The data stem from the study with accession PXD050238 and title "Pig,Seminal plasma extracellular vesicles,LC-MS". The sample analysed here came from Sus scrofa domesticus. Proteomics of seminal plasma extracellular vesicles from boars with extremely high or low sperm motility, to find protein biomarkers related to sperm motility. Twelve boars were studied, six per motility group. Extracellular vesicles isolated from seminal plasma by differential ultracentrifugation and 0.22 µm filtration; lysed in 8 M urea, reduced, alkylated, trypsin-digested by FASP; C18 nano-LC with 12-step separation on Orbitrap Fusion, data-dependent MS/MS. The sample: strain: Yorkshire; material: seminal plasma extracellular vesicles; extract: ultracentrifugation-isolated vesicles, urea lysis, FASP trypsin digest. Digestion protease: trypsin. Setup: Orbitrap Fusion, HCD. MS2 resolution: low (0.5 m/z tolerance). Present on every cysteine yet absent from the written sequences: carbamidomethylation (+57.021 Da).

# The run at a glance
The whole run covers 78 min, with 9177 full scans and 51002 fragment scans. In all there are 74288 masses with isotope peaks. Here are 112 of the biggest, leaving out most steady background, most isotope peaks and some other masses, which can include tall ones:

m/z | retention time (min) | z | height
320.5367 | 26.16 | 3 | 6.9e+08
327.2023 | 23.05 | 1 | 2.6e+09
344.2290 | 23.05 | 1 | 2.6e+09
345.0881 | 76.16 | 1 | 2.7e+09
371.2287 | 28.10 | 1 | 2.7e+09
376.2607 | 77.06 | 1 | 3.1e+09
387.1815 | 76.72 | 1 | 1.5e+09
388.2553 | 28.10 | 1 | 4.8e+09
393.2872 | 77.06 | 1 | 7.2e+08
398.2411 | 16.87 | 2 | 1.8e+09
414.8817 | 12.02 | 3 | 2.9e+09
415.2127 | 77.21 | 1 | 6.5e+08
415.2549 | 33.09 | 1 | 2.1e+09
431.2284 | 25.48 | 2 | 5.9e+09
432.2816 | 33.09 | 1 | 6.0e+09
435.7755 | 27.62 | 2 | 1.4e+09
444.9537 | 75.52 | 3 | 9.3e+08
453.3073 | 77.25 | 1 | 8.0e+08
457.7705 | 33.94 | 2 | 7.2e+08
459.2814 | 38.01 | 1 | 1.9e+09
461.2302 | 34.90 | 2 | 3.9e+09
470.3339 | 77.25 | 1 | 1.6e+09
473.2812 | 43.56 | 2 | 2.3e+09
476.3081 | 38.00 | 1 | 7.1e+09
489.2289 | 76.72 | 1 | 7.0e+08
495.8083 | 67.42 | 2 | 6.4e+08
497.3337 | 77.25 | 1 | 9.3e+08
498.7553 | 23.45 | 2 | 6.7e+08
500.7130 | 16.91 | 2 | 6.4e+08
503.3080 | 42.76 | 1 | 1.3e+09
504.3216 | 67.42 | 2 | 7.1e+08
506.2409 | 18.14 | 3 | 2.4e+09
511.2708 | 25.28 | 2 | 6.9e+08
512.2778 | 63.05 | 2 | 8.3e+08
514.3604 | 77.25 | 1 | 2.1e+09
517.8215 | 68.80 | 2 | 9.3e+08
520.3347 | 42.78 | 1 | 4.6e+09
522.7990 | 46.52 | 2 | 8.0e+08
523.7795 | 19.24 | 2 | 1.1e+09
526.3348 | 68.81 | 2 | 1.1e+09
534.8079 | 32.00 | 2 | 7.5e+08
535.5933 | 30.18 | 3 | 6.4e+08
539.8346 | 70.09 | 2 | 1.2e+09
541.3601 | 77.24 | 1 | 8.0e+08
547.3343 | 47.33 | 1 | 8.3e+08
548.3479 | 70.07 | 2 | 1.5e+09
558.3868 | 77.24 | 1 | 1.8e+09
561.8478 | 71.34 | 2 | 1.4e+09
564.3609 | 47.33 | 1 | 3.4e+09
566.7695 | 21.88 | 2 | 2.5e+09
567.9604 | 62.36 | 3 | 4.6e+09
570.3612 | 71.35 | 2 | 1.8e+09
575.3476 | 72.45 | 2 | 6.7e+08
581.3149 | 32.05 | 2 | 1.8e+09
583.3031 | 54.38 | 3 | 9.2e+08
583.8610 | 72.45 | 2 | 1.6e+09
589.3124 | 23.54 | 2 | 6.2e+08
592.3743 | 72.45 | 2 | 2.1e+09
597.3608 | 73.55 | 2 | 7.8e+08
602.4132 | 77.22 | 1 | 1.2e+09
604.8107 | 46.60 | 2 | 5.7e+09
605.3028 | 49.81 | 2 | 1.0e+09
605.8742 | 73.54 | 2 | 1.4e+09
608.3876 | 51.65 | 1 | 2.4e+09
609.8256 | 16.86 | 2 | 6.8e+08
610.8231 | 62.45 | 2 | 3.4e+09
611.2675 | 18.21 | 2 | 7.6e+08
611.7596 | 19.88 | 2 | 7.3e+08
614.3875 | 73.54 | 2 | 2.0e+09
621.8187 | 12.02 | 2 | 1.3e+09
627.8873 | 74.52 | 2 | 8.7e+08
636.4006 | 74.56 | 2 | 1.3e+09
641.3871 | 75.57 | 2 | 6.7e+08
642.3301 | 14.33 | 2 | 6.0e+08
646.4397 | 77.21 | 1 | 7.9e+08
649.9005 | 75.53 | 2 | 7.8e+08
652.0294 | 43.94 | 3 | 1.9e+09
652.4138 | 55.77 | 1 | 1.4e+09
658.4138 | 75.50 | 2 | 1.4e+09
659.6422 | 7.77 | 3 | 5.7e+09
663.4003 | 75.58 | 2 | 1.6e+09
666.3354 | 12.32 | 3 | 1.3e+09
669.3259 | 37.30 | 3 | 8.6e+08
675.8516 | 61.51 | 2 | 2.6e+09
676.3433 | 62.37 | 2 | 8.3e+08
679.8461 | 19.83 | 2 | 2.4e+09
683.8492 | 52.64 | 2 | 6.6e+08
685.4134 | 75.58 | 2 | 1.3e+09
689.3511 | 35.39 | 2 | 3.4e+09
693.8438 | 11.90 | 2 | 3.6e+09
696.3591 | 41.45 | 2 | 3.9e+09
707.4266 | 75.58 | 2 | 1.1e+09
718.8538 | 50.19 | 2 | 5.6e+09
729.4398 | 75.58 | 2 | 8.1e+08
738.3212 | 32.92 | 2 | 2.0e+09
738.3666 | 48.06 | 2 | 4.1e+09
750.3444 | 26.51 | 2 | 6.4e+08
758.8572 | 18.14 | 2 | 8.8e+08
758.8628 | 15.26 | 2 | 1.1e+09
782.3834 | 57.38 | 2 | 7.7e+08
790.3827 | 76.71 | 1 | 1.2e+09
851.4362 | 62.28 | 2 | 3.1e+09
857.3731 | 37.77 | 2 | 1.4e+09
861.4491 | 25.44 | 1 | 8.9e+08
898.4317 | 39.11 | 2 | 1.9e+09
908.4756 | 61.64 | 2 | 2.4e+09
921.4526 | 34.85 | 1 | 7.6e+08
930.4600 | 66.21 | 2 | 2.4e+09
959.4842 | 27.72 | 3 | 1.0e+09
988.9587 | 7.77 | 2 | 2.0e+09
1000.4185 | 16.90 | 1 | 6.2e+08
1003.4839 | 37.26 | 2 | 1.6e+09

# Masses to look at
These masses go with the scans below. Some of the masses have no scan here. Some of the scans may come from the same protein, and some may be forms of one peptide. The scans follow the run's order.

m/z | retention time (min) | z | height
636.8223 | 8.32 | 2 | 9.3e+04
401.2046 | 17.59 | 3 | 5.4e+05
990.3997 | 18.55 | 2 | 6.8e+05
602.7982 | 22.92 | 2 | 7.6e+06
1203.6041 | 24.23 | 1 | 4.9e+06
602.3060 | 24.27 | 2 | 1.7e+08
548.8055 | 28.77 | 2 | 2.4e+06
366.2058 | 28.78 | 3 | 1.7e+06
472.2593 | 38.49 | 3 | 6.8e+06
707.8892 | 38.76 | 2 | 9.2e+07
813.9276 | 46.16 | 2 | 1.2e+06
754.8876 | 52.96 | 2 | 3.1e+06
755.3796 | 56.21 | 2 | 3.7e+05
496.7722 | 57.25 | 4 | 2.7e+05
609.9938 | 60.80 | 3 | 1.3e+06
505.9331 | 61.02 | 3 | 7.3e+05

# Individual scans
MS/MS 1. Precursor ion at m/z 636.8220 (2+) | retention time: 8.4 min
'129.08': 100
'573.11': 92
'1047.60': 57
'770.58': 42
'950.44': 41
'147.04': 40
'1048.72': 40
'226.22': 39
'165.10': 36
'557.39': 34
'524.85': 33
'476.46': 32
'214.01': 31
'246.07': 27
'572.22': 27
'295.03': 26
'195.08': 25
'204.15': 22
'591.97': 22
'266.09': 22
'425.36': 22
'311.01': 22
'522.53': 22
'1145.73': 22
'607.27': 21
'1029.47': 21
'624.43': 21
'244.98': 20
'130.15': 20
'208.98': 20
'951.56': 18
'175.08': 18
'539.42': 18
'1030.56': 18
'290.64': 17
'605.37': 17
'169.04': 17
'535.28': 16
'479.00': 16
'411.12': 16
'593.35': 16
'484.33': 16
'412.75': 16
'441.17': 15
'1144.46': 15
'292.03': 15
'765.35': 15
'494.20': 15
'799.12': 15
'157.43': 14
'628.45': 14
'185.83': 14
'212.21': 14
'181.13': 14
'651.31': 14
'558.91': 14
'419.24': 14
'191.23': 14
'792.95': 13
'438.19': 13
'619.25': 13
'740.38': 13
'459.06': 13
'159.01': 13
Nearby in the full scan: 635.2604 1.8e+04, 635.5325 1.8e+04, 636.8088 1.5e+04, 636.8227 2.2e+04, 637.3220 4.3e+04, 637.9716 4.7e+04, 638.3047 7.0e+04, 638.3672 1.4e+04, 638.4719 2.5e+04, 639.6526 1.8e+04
Rank 1: KPPTDEESLEK (99%)
Annotated peaks:
147.04 → y1
476.46 → y4
605.37 → y5
425.36 → y7(2+)
950.44 → y8
1047.60 → y9
1144.46 → y10
573.11 → y10(2+)
226.22 → b2
539.42 → b5
129.08 → y1-H2O
651.31 → b6-NH3
951.56 → y8 isotope
1048.72 → y9 isotope

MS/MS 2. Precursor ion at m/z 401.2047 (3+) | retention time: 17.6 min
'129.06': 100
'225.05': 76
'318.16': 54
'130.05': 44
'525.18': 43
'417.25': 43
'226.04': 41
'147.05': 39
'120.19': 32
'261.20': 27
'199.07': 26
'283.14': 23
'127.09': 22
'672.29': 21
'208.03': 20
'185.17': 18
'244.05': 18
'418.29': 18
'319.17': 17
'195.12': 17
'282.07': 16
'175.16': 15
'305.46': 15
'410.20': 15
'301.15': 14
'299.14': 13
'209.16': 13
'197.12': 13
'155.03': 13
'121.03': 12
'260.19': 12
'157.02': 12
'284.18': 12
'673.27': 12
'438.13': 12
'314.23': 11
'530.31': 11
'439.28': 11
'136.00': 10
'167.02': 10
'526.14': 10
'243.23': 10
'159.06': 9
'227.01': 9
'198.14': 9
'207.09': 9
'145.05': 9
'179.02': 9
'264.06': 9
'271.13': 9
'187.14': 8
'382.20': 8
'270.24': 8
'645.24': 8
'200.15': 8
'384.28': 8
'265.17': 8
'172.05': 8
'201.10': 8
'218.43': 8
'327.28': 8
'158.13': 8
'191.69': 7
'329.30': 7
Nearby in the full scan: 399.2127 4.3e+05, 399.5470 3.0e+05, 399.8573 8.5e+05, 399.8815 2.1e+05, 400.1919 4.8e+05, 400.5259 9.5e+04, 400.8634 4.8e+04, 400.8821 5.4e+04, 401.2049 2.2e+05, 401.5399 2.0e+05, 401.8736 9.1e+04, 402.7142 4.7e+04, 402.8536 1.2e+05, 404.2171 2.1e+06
Rank 1: SHGQDFLVGNK (99%)
Annotated peaks:
147.05 → y1
261.20 → y2
318.16 → y3
417.25 → y4
530.31 → y5
225.05 → b2
282.07 → b3
410.20 → b4
525.18 → b5
672.29 → b6
129.06 → y1-H2O
301.15 → y3-NH3
207.09 → b2-H2O
264.06 → b3-H2O
197.12 → a2
382.20 → a4
120.19 → imm F
526.14 → b5 isotope
673.27 → b6 isotope

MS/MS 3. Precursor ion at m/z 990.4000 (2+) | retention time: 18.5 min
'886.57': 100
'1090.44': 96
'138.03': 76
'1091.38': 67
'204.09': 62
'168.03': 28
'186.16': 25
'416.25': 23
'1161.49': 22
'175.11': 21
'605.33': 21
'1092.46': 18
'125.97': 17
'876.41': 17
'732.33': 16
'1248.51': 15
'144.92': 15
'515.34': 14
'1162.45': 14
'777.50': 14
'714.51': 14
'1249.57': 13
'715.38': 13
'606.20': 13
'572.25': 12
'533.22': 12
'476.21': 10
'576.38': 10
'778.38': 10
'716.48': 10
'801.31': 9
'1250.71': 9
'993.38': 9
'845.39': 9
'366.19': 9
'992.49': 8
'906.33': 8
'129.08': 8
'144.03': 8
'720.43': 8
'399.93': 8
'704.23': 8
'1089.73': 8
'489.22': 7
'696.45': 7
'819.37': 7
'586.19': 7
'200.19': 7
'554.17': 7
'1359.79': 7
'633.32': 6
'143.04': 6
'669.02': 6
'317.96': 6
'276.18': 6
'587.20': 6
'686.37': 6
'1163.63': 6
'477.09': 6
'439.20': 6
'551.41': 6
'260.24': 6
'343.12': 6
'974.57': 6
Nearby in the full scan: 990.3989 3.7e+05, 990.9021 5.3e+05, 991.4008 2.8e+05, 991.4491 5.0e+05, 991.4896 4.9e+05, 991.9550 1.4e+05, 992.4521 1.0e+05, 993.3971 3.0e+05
Rank 1: AAGSSDDQSAPSEGDEWDR (99%)
Annotated peaks:
175.11 → y1
476.21 → y3
605.33 → y4
720.43 → y5
777.50 → y6
906.33 → y7
993.38 → y8
1090.44 → y9
1161.49 → y10
1248.51 → y11
143.04 → b2
200.19 → b3
489.22 → b6
732.33 → b8
819.37 → b9
572.25 → y10-H2O(2+)
586.19 → b7-H2O
801.31 → b9-H2O
704.23 → a8
1091.38 → y9 isotope
1162.45 → y10 isotope
1249.57 → y11 isotope

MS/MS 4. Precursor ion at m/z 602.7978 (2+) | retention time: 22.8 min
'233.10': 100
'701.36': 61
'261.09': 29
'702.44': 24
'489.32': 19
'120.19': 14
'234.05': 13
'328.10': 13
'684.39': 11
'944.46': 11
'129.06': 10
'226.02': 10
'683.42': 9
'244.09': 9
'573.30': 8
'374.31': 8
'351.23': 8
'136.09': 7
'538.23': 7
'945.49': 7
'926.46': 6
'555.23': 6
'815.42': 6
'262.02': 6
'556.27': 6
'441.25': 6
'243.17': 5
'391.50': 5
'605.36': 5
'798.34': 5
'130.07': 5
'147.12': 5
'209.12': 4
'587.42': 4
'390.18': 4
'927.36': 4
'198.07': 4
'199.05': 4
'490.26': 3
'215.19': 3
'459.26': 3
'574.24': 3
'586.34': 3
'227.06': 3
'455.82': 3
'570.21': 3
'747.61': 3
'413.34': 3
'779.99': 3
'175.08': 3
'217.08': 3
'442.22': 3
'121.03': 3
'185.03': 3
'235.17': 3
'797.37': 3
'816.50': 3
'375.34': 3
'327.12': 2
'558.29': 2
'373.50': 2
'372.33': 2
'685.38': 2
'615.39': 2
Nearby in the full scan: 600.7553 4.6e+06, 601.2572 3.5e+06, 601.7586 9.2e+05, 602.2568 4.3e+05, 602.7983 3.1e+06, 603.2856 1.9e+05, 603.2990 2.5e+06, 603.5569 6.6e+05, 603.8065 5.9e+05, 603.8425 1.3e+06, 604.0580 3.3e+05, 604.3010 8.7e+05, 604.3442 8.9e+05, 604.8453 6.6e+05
Rank 1: FIENPNDLN(deam)K (80%) / FIENPN(deam)DLNK (15%)
Annotated peaks for the leading candidate:
147.12 → y1
490.26 → y4
701.36 → y6
351.23 → y6(2+)
815.42 → y7
944.46 → y8
261.09 → b2
390.18 → b3
129.06 → y1-H2O
586.34 → y5-H2O
683.42 → y6-H2O
684.39 → y6-NH3
797.37 → y7-H2O
798.34 → y7-NH3
243.17 → b2-H2O
233.10 → a2
573.30 → a5
685.38 → y6-NH3 isotope
702.44 → y6 isotope
816.50 → y7 isotope
945.49 → y8 isotope

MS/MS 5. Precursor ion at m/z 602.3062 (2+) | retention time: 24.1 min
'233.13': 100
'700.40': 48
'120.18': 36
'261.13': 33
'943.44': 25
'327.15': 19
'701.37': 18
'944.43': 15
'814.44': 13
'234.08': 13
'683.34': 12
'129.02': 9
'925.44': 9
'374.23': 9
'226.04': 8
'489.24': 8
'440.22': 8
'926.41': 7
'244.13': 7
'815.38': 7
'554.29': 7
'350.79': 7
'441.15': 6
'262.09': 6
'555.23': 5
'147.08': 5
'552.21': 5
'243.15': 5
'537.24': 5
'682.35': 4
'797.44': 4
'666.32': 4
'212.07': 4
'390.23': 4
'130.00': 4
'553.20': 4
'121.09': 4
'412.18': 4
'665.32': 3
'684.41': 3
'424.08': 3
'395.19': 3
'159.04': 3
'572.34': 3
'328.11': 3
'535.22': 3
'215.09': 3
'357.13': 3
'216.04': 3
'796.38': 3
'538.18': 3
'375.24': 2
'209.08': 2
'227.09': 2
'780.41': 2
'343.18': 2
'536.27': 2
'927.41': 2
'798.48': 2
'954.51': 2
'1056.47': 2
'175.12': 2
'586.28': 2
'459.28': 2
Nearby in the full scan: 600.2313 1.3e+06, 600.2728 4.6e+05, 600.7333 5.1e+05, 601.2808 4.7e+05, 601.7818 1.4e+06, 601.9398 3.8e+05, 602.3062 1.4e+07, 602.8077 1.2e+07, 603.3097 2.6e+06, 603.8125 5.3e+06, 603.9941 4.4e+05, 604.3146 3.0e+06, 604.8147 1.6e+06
Rank 1: FIENPNDLNK (99%)
Annotated peaks:
147.08 → y1
374.23 → y3
489.24 → y4
700.40 → y6
350.79 → y6(2+)
814.44 → y7
1056.47 → y9
390.23 → b3
129.02 → y1-H2O
357.13 → y3-NH3
586.28 → y5-NH3
682.35 → y6-H2O
683.34 → y6-NH3
796.38 → y7-H2O
797.44 → y7-NH3
233.13 → a2
261.13 → y2 or b2
925.44 → b8-H2O or y8-H2O
943.44 → y8 or b8
375.24 → y3 isotope
684.41 → y6-NH3 isotope
701.37 → y6 isotope
798.48 → y7-NH3 isotope
815.38 → y7 isotope

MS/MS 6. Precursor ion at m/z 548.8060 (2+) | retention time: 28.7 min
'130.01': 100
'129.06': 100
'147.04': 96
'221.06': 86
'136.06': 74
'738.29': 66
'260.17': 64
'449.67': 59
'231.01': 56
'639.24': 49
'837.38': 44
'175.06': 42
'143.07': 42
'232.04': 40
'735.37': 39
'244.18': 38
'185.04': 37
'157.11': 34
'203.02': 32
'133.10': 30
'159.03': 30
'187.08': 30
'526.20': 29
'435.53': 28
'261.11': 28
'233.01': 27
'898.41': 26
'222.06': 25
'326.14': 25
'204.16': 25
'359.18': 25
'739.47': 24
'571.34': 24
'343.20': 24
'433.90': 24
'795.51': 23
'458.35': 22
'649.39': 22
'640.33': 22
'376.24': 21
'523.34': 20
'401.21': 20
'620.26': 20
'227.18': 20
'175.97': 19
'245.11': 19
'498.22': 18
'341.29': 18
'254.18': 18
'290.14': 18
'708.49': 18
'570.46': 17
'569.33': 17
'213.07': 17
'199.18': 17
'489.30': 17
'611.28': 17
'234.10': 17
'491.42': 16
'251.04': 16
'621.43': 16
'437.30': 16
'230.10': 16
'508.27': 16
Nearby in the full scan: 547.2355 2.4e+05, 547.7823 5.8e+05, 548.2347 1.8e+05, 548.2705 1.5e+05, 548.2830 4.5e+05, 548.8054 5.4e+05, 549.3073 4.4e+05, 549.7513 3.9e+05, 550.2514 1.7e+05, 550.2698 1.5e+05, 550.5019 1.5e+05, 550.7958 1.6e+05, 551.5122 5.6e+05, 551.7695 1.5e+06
Rank 1: DDASHLVVLK (99%)
Annotated peaks:
147.04 → y1
260.17 → y2
359.18 → y3
458.35 → y4
571.34 → y5
708.49 → y6
795.51 → y7
433.90 → y8(2+)
491.42 → y9(2+)
231.01 → b2
526.20 → b5
639.24 → b6
738.29 → b7
837.38 → b8
129.06 → y1-H2O
341.29 → y3-H2O
213.07 → b2-H2O
203.02 → a2
611.28 → a6
640.33 → b6 isotope
739.47 → b7 isotope

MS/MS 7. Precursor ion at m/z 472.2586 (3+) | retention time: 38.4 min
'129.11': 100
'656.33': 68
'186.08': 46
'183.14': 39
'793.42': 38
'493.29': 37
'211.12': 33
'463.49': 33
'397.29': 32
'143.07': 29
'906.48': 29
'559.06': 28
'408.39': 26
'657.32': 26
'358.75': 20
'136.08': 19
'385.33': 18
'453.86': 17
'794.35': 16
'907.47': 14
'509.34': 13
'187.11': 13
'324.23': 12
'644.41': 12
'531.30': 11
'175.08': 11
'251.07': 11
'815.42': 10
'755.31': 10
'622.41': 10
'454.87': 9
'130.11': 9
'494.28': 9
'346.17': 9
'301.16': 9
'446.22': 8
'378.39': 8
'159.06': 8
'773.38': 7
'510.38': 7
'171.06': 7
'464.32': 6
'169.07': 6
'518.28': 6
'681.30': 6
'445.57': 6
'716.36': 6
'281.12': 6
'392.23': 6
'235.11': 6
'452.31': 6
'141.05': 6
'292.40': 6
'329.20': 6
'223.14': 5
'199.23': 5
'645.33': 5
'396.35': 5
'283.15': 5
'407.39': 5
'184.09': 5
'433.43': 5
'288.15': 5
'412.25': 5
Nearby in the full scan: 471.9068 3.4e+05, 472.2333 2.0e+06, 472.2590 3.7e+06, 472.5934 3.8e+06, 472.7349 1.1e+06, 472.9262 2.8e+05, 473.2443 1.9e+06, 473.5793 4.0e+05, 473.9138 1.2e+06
Rank 1: (ac)-AGKPILHYFNGR (99%)
Annotated peaks:
175.08 → y1
346.17 → y3
493.29 → y4
656.33 → y5
793.42 → y6
397.29 → y6(2+)
906.48 → y7
453.86 → y7(2+)
559.06 → y9(2+)
171.06 → b2
396.35 → b4
509.34 → b5
622.41 → b6
281.12 → b3-H2O
143.07 → a2
136.08 → imm Y
494.28 → y4 isotope
657.32 → y5 isotope
794.35 → y6 isotope
907.47 → y7 isotope

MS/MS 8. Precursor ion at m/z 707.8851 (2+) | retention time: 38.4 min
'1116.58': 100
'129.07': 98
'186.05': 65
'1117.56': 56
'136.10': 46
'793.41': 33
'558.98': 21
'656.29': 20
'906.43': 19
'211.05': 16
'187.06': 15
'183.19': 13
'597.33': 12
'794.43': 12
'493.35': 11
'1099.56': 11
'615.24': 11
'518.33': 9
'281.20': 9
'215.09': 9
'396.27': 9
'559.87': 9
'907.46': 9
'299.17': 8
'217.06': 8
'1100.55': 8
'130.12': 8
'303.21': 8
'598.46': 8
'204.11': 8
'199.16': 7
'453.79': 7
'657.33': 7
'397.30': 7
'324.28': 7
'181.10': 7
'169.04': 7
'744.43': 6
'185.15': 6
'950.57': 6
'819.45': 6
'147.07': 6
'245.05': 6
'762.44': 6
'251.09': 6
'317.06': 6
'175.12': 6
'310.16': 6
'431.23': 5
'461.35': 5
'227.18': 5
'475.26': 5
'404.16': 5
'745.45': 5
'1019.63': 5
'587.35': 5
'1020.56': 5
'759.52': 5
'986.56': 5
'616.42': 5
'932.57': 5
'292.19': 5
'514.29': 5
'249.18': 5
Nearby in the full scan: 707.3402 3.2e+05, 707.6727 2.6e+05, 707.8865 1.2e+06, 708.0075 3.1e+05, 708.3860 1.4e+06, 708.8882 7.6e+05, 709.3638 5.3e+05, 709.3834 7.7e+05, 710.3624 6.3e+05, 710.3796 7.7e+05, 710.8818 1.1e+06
Same neutral mass as scan 7, at another charge and at about the same time. Recurring here: that scan's b4, y1, y4, y5, y6, y7, y7(2+) and y9(2+).
Rank 1: (ac)-AGKPILHYFNGR (90%) / AGK(ac)PILHYFNGR (10%)
Annotated peaks for the leading candidate:
175.12 → y1
493.35 → y4
656.29 → y5
793.41 → y6
906.43 → y7
453.79 → y7(2+)
1019.63 → y8
1116.58 → y9
558.98 → y9(2+)
299.17 → b3
396.27 → b4
759.52 → b7
215.09 → y2-NH3
475.26 → y4-H2O
1099.56 → y9-NH3
281.20 → b3-H2O
136.10 → imm Y
657.33 → y5 isotope
794.43 → y6 isotope
907.46 → y7 isotope
1100.55 → y9-NH3 isotope
1117.56 → y9 isotope

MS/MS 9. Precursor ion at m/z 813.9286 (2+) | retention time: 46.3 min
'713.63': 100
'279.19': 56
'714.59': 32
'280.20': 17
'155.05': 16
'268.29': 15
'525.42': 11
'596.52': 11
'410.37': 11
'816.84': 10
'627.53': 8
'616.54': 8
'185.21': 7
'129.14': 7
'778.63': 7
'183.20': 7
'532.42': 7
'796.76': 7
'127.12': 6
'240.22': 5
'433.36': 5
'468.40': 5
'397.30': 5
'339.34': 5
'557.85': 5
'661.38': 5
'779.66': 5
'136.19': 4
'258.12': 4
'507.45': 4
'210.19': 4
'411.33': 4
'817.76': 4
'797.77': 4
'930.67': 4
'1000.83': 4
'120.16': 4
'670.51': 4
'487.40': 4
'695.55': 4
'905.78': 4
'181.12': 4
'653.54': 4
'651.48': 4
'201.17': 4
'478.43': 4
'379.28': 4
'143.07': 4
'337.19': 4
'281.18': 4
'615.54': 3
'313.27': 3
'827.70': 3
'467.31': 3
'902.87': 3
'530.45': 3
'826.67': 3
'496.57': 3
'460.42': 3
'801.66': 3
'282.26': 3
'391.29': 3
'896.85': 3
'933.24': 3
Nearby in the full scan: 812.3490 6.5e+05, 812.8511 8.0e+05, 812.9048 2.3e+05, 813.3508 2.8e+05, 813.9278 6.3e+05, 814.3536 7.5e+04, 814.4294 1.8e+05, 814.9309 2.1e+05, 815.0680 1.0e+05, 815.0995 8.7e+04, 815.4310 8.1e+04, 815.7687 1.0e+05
Rank 1: GPIVEMSSIPPSKDAV (98%)
Annotated peaks:
616.54 → y6
713.63 → y7
826.67 → y8
1000.83 → y10
155.05 → b2
268.29 → b3
496.57 → b5
627.53 → b6
801.66 → b8
695.55 → y7-H2O
478.43 → b5-H2O
339.34 → a4
468.40 → a5

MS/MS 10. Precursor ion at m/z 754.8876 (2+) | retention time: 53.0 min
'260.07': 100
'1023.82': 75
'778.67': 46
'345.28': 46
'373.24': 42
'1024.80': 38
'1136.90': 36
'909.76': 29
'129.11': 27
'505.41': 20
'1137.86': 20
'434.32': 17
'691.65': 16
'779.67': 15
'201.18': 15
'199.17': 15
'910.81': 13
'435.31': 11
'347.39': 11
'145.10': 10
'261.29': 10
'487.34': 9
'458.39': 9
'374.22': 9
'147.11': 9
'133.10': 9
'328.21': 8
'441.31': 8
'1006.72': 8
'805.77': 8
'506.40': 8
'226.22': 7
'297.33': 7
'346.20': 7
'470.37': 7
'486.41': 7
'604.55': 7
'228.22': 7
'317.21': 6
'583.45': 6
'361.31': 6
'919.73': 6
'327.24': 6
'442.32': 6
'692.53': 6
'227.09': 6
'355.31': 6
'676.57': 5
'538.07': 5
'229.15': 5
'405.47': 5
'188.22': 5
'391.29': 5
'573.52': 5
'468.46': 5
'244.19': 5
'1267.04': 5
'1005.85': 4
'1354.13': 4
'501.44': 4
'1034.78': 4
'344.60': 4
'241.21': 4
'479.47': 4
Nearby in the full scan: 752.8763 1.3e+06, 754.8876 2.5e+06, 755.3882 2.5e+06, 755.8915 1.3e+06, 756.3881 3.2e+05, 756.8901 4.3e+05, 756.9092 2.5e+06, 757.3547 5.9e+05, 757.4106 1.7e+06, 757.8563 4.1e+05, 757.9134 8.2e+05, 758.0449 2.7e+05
Rank 1: SGN(deam)IINMSSVASSIK (95%)
Annotated peaks:
147.11 → y1
347.39 → y3
434.32 → y4
505.41 → y5
604.55 → y6
691.65 → y7
778.67 → y8
909.76 → y9
1023.82 → y10
1136.90 → y11
145.10 → b2
373.24 → b4
486.41 → b5
129.11 → y1-H2O
487.34 → y5-H2O
1006.72 → y10-NH3
355.31 → b4-H2O
468.46 → b5-H2O
583.45 → b6-NH3
345.28 → a4
458.39 → a5
260.07 → b3 or y2
374.22 → b4 isotope
506.40 → y5 isotope
692.53 → y7 isotope
779.67 → y8 isotope
910.81 → y9 isotope
1024.80 → y10 isotope
1137.86 → y11 isotope

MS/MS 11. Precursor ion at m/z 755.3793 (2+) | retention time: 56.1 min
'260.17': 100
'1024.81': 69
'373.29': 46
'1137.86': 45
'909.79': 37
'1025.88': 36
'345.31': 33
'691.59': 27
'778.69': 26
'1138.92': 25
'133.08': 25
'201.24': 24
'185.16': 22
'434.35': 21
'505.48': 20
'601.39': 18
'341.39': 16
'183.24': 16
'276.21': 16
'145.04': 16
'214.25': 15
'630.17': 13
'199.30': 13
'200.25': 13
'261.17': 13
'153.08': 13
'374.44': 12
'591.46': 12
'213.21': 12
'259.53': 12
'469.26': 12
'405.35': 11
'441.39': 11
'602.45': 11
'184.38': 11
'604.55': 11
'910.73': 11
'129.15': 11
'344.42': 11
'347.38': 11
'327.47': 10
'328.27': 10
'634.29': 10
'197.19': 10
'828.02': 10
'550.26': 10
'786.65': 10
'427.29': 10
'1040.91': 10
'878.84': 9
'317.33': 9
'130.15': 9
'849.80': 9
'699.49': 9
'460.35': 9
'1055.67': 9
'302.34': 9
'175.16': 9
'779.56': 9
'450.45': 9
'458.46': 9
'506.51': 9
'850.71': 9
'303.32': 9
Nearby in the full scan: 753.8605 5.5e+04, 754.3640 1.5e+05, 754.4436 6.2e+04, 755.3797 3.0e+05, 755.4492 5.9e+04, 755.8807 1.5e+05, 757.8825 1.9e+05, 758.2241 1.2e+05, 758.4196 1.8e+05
Compared with scan 10, this peptide measures about 0.98 Da heavier. The peaks in common include that scan's b4, y3, y4, y5, y6, y7, y8 and y9.
Rank 1: SGN(deam)IIN(deam)MSSVASSIK (95%)
Annotated peaks:
347.38 → y3
434.35 → y4
505.48 → y5
604.55 → y6
691.59 → y7
778.69 → y8
909.79 → y9
1024.81 → y10
1137.86 → y11
145.04 → b2
373.29 → b4
601.39 → b6
129.15 → y1-H2O
469.26 → b5-NH3
345.31 → a4
458.46 → a5
260.17 → b3 or y2
374.44 → b4 isotope
506.51 → y5 isotope
779.56 → y8 isotope
910.73 → y9 isotope
1025.88 → y10 isotope
1138.92 → y11 isotope

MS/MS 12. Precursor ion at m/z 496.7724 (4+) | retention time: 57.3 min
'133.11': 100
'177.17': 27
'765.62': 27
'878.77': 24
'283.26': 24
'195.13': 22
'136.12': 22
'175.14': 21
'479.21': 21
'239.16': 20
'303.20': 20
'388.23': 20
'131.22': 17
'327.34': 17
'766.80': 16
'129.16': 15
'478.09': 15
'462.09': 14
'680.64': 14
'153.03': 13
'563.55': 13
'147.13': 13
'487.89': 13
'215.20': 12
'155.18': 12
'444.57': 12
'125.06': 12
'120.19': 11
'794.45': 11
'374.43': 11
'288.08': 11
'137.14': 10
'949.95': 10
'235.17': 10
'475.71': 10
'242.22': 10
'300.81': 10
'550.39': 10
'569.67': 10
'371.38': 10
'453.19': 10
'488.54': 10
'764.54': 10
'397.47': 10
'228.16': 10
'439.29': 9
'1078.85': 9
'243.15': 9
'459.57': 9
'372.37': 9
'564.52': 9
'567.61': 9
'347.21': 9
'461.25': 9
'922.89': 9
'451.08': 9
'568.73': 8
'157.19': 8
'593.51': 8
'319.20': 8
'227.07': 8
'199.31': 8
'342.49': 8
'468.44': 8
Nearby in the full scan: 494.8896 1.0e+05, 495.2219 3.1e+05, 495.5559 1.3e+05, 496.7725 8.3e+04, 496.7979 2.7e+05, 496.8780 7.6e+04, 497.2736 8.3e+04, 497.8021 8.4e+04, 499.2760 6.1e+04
Rank 1: IQARPNPEEALSDFLKR (99%)
Annotated peaks:
175.14 → y1
303.20 → y2
563.55 → y4
765.62 → y6
878.77 → y7
475.71 → y8(2+)
1078.85 → y9
242.22 → b2
680.64 → b6
120.19 → imm F
766.80 → y6 isotope

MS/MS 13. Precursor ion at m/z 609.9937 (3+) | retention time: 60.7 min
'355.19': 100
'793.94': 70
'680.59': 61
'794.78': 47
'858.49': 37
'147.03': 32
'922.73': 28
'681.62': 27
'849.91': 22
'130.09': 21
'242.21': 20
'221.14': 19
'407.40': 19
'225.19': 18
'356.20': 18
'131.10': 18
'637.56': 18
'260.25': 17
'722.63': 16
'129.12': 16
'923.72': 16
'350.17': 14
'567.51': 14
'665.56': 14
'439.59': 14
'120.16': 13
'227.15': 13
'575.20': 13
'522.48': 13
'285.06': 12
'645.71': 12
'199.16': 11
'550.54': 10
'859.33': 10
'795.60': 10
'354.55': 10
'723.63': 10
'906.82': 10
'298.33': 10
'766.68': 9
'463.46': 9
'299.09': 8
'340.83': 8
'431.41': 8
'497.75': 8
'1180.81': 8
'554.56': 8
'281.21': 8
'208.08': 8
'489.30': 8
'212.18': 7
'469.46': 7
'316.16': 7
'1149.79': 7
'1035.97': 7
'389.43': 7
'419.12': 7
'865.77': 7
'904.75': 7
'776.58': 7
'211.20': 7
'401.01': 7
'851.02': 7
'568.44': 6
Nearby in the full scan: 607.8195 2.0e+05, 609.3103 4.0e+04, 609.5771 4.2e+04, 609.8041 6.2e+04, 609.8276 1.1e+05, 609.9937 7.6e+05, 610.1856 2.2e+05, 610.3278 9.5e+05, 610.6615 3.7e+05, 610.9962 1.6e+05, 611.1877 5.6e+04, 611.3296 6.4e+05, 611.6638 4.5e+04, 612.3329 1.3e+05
Compared with scan 12, the neutral mass is about 156.10 Da lighter. Recurring here: scan 12's b2. Shifted by that mass: that scan's y2 to 147.03 (y1 here), y4 to 407.40 (y3 here), y7 to 722.63 (y6 here), y9 to 922.73 (y8 here).
Rank 1: IQARPNPEEALSDFLK (99%)
Annotated peaks:
147.03 → y1
260.25 → y2
407.40 → y3
522.48 → y4
722.63 → y6
922.73 → y8
575.20 → y10(2+)
793.94 → y14(2+)
242.21 → b2
469.46 → b4
340.83 → b6(2+)
906.82 → b8
225.19 → b2-NH3
680.59 → b6 or y12(2+)
120.16 → imm F
923.72 → y8 isotope

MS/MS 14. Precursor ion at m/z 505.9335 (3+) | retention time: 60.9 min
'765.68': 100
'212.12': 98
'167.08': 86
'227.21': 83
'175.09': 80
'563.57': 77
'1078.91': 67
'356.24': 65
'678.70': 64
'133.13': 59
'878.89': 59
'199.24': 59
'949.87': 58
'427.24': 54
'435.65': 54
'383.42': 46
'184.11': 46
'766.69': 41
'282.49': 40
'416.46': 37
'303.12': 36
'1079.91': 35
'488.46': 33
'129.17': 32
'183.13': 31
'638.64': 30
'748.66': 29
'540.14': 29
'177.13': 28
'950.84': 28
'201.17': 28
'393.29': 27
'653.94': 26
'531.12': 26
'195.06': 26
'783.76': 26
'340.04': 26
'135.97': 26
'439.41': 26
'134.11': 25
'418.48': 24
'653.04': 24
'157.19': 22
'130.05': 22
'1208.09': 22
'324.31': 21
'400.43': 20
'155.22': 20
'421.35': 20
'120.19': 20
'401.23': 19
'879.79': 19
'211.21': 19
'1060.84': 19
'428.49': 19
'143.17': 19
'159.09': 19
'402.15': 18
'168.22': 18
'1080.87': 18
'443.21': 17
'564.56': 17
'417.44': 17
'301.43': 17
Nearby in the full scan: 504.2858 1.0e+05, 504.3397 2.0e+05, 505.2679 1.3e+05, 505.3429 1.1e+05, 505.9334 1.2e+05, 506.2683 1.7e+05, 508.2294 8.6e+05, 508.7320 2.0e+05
Compared with scan 12, this peptide measures about 468.28 Da lighter. Shared peaks include that scan's y1, y4, y6, y7 and y9. Moved by the same mass: scan 12's b6 to 212.12 (b2 here).
Rank 1: PNPEEALSDFLKR (99%)
Annotated peaks:
175.09 → y1
416.46 → y3
563.57 → y4
282.49 → y4(2+)
678.70 → y5
340.04 → y5(2+)
765.68 → y6
383.42 → y6(2+)
878.89 → y7
949.87 → y8
1078.91 → y9
540.14 → y9(2+)
653.04 → y11(2+)
212.12 → b2
638.64 → b6
531.12 → y9-H2O(2+)
421.35 → b4-NH3
120.19 → imm F
564.56 → y4 isotope
766.69 → y6 isotope
879.79 → y7 isotope
950.84 → y8 isotope
1079.91 → y9 isotope

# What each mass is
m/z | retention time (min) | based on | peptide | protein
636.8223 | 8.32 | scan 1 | KPPTDEESLEK | Glutathione S-transferase (Q29057)
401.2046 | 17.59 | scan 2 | SHGQDFLVGNK | a variant or close relative of Glutathione S-transferase (Q29057)
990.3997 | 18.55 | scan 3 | AAGSSDDQSAPSEGDEWDR | Cerebral cavernous malformations 2 protein isoform 2 (A0A480LIB4)
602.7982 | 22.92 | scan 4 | FIENPNDLN(deam)K (site uncertain) | Glutathione S-transferase (Q29057)
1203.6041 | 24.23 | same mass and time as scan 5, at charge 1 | FIENPNDLNK | Glutathione S-transferase (Q29057)
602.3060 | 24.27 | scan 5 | FIENPNDLNK | Glutathione S-transferase (Q29057)
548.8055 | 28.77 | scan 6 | DDASHLVVLK | Cerebral cavernous malformations 2 protein isoform 2 (A0A480LIB4)
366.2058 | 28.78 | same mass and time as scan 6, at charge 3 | DDASHLVVLK | Cerebral cavernous malformations 2 protein isoform 2 (A0A480LIB4)
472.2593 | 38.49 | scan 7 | (ac)-AGKPILHYFNGR | Glutathione S-transferase (Q29057)
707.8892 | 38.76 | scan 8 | (ac)-AGKPILHYFNGR (site uncertain) | Glutathione S-transferase (Q29057)
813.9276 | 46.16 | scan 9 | GPIVEMSSIPPSKDAV | SLC2A3
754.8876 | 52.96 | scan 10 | SGN(deam)IINMSSVASSIK | BDH2
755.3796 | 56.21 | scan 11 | SGN(deam)IIN(deam)MSSVASSIK | BDH2
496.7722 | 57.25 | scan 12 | IQARPNPEEALSDFLKR | BDH2
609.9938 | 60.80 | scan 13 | IQARPNPEEALSDFLK | BDH2
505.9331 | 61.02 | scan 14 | PNPEEALSDFLKR | BDH2

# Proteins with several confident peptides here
- Scans 1, 2, 4, 5, 7 and 8: 4 peptides of Glutathione S-transferase (Q29057) or of its close relatives.
- Scans 3 and 6: 2 peptides of Cerebral cavernous malformations 2 protein isoform 2 (A0A480LIB4). These scans cover residues 237-246 and 504-522 of its 543 residues.
- Scans 10, 11, 12, 13 and 14: 4 peptides of Dehydrogenase/reductase SDR family member 6 (BDH2, A0A8D1NLI5). These scans cover residues 125-139 and 189-205 of its 245 residues.